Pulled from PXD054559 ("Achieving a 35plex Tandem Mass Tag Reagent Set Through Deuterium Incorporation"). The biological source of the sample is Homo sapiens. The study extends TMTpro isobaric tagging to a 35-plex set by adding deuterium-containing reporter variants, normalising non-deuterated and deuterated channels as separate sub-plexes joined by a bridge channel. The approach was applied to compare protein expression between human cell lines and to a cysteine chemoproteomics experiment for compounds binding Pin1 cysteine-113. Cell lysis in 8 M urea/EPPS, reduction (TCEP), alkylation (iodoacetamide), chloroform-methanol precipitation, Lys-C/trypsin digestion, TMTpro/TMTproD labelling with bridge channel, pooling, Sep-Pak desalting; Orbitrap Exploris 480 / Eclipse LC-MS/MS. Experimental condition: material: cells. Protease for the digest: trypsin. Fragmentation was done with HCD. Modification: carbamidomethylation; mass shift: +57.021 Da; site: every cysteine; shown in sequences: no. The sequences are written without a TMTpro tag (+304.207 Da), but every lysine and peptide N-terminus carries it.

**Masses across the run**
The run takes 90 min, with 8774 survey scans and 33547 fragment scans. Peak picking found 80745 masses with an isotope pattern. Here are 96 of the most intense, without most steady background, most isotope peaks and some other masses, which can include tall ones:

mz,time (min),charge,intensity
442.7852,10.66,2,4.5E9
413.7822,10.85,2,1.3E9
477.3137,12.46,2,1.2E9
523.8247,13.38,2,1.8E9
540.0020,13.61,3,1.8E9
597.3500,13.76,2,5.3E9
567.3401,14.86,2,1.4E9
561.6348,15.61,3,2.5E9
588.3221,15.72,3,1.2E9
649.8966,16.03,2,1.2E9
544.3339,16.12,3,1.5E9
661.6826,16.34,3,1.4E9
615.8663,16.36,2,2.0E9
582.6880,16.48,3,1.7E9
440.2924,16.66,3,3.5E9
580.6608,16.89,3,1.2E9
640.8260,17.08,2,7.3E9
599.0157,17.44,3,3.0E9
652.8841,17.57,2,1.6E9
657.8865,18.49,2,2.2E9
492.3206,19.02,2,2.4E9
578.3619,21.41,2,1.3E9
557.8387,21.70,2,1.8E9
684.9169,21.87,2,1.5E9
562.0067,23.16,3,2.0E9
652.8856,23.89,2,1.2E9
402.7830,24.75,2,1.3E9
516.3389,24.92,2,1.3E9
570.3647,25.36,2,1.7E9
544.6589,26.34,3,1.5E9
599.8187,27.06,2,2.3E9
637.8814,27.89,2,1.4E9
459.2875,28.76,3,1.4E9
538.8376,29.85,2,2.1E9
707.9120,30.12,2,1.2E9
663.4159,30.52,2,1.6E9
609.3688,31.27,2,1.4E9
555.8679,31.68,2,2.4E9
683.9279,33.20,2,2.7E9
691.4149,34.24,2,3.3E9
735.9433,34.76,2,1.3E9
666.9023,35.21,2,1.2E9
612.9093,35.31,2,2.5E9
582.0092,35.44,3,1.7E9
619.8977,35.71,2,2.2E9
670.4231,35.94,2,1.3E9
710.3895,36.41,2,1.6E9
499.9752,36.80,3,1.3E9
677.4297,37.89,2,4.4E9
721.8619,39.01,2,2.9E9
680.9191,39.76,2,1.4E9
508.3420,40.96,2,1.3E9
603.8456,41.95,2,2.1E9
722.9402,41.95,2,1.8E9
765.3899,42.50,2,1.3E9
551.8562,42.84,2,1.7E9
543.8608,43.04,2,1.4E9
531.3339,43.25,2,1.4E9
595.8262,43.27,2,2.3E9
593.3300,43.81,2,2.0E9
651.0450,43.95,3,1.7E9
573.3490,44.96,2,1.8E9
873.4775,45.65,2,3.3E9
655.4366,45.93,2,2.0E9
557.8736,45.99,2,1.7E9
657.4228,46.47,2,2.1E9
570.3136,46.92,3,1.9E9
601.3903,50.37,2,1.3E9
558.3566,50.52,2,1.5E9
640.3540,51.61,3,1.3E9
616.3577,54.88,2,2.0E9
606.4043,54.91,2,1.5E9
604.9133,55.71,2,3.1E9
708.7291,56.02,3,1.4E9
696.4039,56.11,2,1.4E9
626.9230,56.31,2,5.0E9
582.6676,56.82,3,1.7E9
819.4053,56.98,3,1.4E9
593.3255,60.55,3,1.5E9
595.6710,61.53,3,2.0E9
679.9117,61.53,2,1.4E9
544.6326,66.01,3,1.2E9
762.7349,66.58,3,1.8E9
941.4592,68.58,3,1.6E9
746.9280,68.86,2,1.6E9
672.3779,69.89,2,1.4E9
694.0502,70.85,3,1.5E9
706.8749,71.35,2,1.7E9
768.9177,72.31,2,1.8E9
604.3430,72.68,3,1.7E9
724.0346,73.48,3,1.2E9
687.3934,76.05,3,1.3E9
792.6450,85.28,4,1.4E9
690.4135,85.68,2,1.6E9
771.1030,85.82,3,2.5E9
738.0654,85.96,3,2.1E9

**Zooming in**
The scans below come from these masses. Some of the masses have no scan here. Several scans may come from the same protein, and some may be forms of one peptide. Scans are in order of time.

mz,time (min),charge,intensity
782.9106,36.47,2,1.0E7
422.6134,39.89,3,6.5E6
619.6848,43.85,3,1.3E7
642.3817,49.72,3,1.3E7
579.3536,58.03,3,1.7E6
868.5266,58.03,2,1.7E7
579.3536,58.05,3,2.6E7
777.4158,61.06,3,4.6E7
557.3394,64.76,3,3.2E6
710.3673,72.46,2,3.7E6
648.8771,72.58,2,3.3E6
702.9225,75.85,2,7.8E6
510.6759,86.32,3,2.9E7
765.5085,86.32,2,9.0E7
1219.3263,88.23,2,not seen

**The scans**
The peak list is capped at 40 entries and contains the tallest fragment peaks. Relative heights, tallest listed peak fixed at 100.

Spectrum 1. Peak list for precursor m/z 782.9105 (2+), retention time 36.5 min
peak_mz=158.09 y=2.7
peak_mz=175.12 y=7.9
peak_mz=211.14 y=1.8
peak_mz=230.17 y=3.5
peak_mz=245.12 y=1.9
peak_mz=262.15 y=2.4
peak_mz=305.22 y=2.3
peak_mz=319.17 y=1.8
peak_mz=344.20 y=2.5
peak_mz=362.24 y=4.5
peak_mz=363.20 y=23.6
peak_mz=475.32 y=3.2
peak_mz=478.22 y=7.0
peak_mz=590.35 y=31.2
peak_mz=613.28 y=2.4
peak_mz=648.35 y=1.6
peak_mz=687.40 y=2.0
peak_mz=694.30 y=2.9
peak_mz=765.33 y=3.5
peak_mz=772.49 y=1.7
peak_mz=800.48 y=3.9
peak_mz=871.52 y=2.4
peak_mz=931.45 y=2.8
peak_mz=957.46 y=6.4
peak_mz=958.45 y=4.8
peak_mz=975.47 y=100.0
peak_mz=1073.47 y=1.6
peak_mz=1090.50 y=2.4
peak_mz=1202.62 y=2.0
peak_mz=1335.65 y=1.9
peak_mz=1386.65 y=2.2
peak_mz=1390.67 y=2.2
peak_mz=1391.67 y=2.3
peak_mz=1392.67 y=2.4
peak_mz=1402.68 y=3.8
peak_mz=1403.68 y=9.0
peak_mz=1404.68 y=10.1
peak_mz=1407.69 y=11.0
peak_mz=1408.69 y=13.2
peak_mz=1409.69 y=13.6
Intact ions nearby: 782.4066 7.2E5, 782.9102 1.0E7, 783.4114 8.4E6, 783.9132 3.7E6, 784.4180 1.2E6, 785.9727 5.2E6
Best hit: GLDPLASEDTSR
Probability: 0.99
Source protein: Outer kinetochore KNL1 complex subunit ZWINT (ZWINT, O95229)
Fragment ions: {"y9": 975.47, "b3": 590.35, "y3": 363.20, "y1": 175.12, "y4": 478.22, "y9-H2O": 957.46, "y9-NH3": 958.45, "b1": 362.24, "b5": 800.48, "y7": 765.33, "b2": 475.32, "y6": 694.30, "y1-NH3": 158.09, "y10": 1090.50, "y2": 262.15, "internal-PLASED": 613.28, "b6": 871.52, "intact tag": 305.22, "b9": 1202.62, "b4": 687.40, "y2-NH3": 245.12, "internal-PL": 211.14, "a5": 772.49, "y10-NH3": 1073.47}

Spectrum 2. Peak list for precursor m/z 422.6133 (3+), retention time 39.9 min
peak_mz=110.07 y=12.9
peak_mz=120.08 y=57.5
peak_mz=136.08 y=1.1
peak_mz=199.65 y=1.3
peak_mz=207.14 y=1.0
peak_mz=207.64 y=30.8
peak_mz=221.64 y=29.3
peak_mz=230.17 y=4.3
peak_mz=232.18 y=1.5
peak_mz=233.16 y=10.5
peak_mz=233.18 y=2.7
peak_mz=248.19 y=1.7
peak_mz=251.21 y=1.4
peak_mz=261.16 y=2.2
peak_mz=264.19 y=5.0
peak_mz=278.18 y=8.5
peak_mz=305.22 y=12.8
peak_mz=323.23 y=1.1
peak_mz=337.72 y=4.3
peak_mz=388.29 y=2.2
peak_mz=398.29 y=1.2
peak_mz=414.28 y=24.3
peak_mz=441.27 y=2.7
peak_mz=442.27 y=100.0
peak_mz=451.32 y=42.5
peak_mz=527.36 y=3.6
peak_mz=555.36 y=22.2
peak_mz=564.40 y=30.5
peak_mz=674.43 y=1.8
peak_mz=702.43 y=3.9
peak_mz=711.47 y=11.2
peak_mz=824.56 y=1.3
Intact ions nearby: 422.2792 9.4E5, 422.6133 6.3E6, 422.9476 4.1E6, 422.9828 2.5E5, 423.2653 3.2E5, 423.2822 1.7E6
Best hit: not identified

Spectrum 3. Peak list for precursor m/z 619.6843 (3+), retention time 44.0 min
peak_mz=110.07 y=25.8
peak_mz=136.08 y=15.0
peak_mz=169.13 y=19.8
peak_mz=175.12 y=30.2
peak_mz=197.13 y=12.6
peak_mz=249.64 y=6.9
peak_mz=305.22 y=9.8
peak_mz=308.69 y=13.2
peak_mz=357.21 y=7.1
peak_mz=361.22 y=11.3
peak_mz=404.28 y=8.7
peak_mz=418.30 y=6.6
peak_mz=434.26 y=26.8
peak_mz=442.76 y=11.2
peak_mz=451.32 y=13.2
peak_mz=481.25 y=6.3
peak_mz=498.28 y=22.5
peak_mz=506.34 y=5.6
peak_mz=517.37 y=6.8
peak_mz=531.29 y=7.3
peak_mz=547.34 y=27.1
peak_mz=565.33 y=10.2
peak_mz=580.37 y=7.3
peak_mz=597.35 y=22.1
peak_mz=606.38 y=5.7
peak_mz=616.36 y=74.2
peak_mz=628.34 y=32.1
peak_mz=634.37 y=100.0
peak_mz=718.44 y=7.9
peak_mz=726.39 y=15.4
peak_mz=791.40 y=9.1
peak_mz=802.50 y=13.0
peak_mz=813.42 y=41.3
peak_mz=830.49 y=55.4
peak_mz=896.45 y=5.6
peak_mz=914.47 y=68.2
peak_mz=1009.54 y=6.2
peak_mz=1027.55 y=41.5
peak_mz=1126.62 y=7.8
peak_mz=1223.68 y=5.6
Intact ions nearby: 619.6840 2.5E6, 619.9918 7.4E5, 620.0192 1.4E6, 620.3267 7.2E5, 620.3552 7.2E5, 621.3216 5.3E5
Best hit: ELSPVLTSEVHSVR
Probability: 0.99
Source protein: Integrator complex subunit 13 (INTS13, Q9NVM9)
Fragment ions: {"b3": 634.37, "b3-H2O": 616.36, "y8": 914.47, "b5": 830.49, "y9": 1027.55, "y7": 813.42, "y1": 175.12, "b2": 547.34, "b1": 434.26, "immonium H": 110.07, "y4": 498.28, "y5": 597.35, "internal-PV-CO": 169.13, "y6": 726.39, "a5": 802.50, "internal-PV": 197.13, "y3": 361.22, "intact tag": 305.22, "y10": 1126.62, "y4 2+": 249.64, "y4-NH3": 481.25, "y9-H2O": 1009.54, "a3": 606.38, "y11": 1223.68, "y8-H2O": 896.45}

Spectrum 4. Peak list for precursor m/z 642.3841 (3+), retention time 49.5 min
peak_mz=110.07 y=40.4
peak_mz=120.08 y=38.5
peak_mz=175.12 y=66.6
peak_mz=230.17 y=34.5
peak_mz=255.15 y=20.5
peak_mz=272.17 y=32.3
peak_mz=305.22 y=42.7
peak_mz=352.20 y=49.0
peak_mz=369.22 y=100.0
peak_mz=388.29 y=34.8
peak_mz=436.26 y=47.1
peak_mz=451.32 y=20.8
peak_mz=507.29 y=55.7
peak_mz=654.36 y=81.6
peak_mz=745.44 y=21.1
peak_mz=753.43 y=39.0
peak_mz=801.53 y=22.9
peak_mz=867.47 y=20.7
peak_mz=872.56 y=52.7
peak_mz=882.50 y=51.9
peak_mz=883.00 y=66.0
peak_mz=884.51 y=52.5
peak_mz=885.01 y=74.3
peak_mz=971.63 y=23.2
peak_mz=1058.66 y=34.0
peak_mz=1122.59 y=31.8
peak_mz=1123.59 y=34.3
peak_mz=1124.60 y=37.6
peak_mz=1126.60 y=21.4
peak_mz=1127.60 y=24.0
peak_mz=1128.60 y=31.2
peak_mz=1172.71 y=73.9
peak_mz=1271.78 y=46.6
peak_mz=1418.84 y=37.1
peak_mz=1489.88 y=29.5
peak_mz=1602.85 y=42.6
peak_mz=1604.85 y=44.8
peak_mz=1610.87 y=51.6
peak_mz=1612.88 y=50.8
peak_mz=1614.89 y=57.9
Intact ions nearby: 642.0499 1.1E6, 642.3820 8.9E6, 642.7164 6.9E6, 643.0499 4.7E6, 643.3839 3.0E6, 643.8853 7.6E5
Best hit: MAFVNSVAKPPR
Probability: 0.99
Source protein: Elongin-A (ELOA, Q14241)
Fragment ions: {"y3": 369.22, "b3": 654.36, "y8": 1172.71, "y1": 175.12, "b2": 507.29, "y5": 872.56, "y3-NH3": 352.20, "b1": 436.26, "y9": 1271.78, "intact tag": 305.22, "b4": 753.43, "immonium F": 120.08, "y10": 1418.84, "y7": 1058.66, "y2": 272.17, "y11": 1489.88, "y6": 971.63, "y4": 801.53, "y11 2+": 745.44, "b5": 867.47, "y2-NH3": 255.15}

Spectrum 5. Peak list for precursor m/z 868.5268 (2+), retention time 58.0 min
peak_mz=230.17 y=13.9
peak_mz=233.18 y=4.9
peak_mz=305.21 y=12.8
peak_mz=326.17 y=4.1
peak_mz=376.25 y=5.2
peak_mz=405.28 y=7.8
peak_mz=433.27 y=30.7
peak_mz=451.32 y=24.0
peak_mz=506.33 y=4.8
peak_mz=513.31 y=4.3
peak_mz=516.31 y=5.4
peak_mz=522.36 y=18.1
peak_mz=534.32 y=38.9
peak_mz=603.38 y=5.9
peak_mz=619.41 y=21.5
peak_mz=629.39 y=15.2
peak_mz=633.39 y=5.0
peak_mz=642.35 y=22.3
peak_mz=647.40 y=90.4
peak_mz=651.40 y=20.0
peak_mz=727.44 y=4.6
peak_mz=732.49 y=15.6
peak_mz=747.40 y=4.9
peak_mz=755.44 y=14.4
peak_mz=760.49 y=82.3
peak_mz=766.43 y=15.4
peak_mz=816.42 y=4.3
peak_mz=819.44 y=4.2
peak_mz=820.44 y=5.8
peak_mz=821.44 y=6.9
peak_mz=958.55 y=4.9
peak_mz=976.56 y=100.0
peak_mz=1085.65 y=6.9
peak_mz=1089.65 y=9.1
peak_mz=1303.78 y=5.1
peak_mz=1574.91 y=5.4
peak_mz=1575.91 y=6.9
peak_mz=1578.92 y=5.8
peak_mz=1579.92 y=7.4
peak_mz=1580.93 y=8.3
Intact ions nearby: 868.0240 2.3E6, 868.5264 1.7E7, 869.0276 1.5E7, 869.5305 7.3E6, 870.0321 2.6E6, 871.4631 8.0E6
Best hit: QTLIPIDEAK
Probability: 0.99
Source protein: Importin-4 (IPO4, Q8TEX9)
Fragment ions: {"y6": 976.56, "b3": 647.40, "b4": 760.49, "b2": 534.32, "b1": 433.27, "y1": 451.32, "a3": 619.41, "y3": 651.40, "y2": 522.36, "a4": 732.49, "y4": 766.43, "b3-H2O": 629.39, "intact tag": 305.21, "y7": 1089.65, "a1": 405.28, "b7": 1085.65, "b2-H2O": 516.31, "y9": 1303.78, "y3-H2O": 633.39, "y6-H2O": 958.55, "a2": 506.33, "internal-PID": 326.17}

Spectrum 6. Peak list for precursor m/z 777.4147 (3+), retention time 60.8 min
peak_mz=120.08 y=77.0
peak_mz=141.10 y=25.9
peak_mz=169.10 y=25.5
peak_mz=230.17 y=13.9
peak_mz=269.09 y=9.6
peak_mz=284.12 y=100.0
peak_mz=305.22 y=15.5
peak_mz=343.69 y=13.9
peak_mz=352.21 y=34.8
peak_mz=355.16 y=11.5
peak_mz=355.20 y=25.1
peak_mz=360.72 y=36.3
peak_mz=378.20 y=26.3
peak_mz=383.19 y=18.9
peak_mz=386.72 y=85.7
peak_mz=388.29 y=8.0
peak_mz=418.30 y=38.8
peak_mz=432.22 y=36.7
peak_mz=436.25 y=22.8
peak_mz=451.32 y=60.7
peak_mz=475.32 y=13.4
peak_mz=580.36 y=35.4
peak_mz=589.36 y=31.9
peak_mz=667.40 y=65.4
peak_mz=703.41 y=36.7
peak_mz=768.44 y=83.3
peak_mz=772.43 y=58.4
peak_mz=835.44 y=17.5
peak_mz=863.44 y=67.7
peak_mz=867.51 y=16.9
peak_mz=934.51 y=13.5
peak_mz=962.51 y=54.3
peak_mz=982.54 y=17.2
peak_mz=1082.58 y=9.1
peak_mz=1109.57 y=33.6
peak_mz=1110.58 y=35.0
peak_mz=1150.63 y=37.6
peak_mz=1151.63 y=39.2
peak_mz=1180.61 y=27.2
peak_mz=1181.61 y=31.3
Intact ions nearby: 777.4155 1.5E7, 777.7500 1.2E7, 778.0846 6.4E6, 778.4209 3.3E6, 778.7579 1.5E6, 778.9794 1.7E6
Best hit: LGNNCVFAPADVTSEK
Probability: 0.99
Source protein: 3-hydroxyacyl-CoA dehydrogenase type-2 (HSD17B10, Q99714)
Fragment ions: {"internal-PAD": 284.12, "y4": 768.44, "immonium F": 120.08, "b5": 863.44, "y3": 667.40, "y1": 451.32, "b6": 962.51, "y8 M+1": 1151.63, "b1": 418.30, "y8": 1150.63, "b4": 703.41, "y2": 580.36, "b7 M+1": 1110.58, "b7": 1109.57, "b3": 589.36, "b8 M+1": 1181.61, "b8": 1180.61, "internal-AP-CO": 141.10, "internal-AP": 169.10, "internal-PADV": 383.19, "a5": 835.44, "y6": 982.54, "y5": 867.51, "intact tag": 305.22, "a6": 934.51, "b2": 475.32, "internal-APAD": 355.16}

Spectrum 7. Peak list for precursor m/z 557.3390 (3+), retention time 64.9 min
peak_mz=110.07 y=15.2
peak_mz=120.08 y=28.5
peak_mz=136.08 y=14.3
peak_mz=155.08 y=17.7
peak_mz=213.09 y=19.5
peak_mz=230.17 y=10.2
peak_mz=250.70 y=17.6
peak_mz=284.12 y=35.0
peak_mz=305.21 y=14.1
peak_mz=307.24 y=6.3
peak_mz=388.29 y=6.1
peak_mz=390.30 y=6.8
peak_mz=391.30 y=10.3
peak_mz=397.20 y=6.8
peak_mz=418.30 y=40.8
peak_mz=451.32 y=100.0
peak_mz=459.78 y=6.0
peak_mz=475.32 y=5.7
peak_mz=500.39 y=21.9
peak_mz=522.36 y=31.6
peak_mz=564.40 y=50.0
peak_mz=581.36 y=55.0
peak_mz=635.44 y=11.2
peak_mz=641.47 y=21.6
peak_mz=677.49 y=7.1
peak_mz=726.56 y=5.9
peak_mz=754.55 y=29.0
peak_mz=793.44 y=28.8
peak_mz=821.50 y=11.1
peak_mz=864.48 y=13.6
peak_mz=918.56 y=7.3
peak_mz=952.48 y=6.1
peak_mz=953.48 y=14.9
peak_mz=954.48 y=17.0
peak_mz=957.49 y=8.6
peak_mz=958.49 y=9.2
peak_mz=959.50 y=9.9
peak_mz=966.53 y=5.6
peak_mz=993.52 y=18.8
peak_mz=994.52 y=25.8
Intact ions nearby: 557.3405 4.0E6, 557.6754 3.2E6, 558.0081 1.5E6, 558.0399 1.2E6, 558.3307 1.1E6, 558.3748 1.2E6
Best hit: LYPDAEIIK
Probability: 0.99
Source protein: Histone-lysine N-methyltransferase NSD3 (NSD3, Q9BZ95)
Fragment ions: {"y1": 451.32, "b2": 581.36, "y2": 564.40, "b1": 418.30, "internal-PDA": 284.12, "b4": 793.44, "internal-PD": 213.09, "b6": 993.52, "immonium Y": 136.08, "intact tag": 305.21, "b5": 864.48, "y3": 677.49, "a1": 390.30}

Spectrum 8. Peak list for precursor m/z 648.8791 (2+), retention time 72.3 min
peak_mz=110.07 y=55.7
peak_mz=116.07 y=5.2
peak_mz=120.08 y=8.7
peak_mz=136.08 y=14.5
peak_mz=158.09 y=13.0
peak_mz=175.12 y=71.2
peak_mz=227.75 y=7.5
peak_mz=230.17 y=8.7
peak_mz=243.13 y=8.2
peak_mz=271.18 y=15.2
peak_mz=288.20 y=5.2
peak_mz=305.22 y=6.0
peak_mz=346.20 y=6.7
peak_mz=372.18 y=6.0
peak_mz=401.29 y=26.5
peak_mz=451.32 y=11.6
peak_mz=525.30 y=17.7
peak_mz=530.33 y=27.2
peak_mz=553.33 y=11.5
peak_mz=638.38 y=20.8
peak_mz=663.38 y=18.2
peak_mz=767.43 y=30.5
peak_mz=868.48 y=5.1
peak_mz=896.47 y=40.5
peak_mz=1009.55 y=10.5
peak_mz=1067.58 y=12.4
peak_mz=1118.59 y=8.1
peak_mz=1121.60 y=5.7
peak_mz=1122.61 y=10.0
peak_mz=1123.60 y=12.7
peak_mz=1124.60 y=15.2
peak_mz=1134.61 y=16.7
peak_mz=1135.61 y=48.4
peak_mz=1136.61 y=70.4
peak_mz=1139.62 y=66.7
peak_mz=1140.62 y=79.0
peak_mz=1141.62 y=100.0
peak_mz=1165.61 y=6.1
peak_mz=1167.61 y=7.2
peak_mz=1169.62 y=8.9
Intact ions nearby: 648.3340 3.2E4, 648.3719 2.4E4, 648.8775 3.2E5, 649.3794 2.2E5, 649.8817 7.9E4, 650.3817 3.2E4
Best hit: GYLEELLR
Probability: 0.99
Source protein: RUN domain-containing protein 3B (RUNDC3B, Q96NL0)
Fragment ions: {"y1": 175.12, "b5": 896.47, "b4": 767.43, "y4": 530.33, "y3": 401.29, "b3": 638.38, "b2": 525.30, "y2-NH3": 271.18, "immonium Y": 136.08, "y1-NH3": 158.09, "b6": 1009.55, "intact tag": 305.22, "internal-LEE": 372.18, "y2": 288.20, "a5": 868.48}

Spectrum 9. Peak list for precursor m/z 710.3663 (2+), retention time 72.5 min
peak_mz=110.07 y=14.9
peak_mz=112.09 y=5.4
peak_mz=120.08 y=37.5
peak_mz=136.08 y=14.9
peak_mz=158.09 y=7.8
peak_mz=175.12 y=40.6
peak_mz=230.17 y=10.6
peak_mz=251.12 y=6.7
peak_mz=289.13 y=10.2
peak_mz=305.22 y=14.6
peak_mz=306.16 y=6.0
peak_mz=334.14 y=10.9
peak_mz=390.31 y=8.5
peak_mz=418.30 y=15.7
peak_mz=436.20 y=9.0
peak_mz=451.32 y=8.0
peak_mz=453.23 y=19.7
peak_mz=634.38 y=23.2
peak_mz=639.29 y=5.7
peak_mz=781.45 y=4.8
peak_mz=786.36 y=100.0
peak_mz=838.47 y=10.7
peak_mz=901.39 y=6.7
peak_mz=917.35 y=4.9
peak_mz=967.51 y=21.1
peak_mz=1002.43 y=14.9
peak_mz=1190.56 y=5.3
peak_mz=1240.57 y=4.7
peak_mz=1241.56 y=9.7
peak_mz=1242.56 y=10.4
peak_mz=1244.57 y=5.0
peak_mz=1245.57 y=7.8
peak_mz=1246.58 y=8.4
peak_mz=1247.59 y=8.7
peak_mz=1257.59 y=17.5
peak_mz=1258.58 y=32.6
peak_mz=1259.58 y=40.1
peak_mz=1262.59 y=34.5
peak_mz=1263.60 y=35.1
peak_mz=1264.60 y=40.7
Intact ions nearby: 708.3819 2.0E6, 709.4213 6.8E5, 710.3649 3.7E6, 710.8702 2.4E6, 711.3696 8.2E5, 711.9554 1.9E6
Best hit: ITDFGEFMR
Probability: 0.99
Source protein: Integrator complex subunit 13 (INTS13, Q9NVM9)
Fragment ions: {"y6": 786.36, "y1": 175.12, "immonium F": 120.08, "b3": 634.38, "b6": 967.51, "y3": 453.23, "b1": 418.30, "y8": 1002.43, "intact tag": 305.22, "internal-FGE": 334.14, "b5": 838.47, "y2-NH3": 289.13, "y3-NH3": 436.20, "a1": 390.31, "y1-NH3": 158.09, "y7": 901.39, "y2": 306.16, "y5": 639.29, "immonium R-NH3": 112.09, "b4": 781.45}

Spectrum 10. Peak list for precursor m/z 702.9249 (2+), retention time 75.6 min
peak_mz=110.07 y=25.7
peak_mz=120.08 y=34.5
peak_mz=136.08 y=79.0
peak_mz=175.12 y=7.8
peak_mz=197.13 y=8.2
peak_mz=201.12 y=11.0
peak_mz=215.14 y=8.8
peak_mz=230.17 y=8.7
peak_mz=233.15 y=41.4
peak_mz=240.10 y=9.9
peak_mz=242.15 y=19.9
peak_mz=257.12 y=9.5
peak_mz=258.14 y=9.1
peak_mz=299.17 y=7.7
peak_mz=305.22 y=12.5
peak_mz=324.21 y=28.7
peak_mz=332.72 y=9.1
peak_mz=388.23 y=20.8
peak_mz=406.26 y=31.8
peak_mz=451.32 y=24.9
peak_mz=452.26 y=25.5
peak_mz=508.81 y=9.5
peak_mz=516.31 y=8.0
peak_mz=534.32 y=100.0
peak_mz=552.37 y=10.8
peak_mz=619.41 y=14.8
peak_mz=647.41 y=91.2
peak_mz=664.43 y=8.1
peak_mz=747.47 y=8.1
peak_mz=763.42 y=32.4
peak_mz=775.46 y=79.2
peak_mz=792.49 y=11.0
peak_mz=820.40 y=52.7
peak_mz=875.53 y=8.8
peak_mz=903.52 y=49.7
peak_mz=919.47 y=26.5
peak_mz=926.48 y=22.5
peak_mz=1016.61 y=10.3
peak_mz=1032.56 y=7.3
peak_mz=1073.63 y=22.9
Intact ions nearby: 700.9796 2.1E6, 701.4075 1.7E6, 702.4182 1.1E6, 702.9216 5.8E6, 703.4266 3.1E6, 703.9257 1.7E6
Best hit: TQLQQLGVTL
Probability: 0.99
Source protein: Nucleoporin p54 (NUP54, Q7Z3B4)
Fragment ions: {"b2": 534.32, "b3": 647.41, "b4": 775.46, "b5": 903.52, "y2": 233.15, "b1": 406.26, "b7": 1073.63, "internal-QL": 242.15, "a3": 619.41, "intact tag": 305.22, "internal-VT": 201.12, "b6": 1016.61, "internal-QQ": 257.12, "internal-GVT": 258.14, "a5": 875.53, "y2-H2O": 215.14, "a4": 747.47, "b2-H2O": 516.31, "internal-QLG": 299.17}

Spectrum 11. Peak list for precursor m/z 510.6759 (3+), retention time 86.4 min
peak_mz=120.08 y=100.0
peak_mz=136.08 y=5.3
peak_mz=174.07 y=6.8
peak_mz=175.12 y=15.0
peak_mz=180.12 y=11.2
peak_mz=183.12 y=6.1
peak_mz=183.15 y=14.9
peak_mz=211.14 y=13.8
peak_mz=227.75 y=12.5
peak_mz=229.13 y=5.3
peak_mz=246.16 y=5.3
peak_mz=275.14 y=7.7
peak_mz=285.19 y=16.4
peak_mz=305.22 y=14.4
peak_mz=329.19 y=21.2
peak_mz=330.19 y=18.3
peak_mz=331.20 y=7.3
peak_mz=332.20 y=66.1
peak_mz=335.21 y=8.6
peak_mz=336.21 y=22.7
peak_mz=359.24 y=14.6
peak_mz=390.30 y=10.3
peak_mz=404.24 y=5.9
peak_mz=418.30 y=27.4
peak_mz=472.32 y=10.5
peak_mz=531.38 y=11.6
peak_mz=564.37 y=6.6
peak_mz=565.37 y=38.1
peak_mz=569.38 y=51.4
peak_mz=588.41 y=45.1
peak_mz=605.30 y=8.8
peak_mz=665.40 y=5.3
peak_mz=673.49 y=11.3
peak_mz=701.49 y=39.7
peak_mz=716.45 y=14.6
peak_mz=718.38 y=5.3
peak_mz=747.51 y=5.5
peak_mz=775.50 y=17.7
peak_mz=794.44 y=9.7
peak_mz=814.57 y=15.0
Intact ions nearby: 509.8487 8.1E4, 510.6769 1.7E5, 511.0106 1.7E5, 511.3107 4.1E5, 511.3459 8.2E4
Best hit: LLGLLFPLLAR
Probability: 0.99
Source protein: Importin-4 (IPO4, Q8TEX9)
Fragment ions: {"immonium F": 120.08, "y5": 569.38, "b3": 588.41, "b4": 701.49, "b1": 418.30, "y5 2+": 285.19, "b5": 814.57, "y1": 175.12, "internal-PL-CO": 183.15, "y3": 359.24, "y6": 716.45, "intact tag": 305.22, "internal-PL": 211.14, "b2": 531.38, "a4": 673.49, "y4": 472.32, "a1": 390.30, "y2": 246.16, "y2-NH3": 229.13}

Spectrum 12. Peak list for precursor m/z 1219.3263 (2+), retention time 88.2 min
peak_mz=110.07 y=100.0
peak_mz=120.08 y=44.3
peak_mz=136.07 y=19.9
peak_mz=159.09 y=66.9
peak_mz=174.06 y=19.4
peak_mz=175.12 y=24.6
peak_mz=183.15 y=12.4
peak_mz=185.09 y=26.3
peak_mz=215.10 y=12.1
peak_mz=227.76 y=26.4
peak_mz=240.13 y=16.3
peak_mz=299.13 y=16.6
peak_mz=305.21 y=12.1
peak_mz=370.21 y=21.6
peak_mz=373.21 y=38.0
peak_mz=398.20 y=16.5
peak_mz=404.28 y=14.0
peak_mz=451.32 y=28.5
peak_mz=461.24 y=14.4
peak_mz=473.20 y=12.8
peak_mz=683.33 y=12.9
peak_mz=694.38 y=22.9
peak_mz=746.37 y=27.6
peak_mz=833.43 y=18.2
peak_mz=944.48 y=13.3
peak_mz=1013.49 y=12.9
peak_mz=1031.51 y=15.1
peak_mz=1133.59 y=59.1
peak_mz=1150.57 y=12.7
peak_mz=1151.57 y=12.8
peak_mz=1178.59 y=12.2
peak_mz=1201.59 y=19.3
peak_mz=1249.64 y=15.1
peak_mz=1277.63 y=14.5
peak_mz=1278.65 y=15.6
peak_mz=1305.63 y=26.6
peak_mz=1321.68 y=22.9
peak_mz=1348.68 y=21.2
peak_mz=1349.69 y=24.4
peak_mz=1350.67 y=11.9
Best hit: not identified

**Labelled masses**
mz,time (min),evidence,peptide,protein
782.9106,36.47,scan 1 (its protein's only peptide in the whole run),GLDPLASEDTSR,ZWINT (rests on one peptide)
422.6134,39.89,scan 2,unknown,-
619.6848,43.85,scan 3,ELSPVLTSEVHSVR,INTS13
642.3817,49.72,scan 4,MAFVNSVAKPPR,ELOA
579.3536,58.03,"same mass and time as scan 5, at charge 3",QTLIPIDEAK,IPO4
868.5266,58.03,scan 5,QTLIPIDEAK,IPO4
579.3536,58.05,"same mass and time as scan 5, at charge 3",QTLIPIDEAK,IPO4
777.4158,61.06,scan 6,LGNNCVFAPADVTSEK,HSD17B10
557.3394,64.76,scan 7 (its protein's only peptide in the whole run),LYPDAEIIK,NSD3 (rests on one peptide)
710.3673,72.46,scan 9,ITDFGEFMR,INTS13
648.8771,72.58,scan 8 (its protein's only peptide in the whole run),GYLEELLR,RUNDC3B (rests on one peptide)
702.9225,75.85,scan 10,TQLQQLGVTL,NUP54
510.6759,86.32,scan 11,LLGLLFPLLAR,IPO4
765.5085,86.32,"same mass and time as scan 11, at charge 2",LLGLLFPLLAR,IPO4
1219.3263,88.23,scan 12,unknown,-

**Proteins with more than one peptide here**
- Scans 3 and 9: 2 peptides of Integrator complex subunit 13 (INTS13, Q9NVM9). These scans cover residues 225-238 and 415-423 of its 706 residues.
- Scans 5 and 11: 2 peptides of Importin-4 (IPO4, Q8TEX9). These scans cover residues 211-220 and 941-951 of its 1081 residues.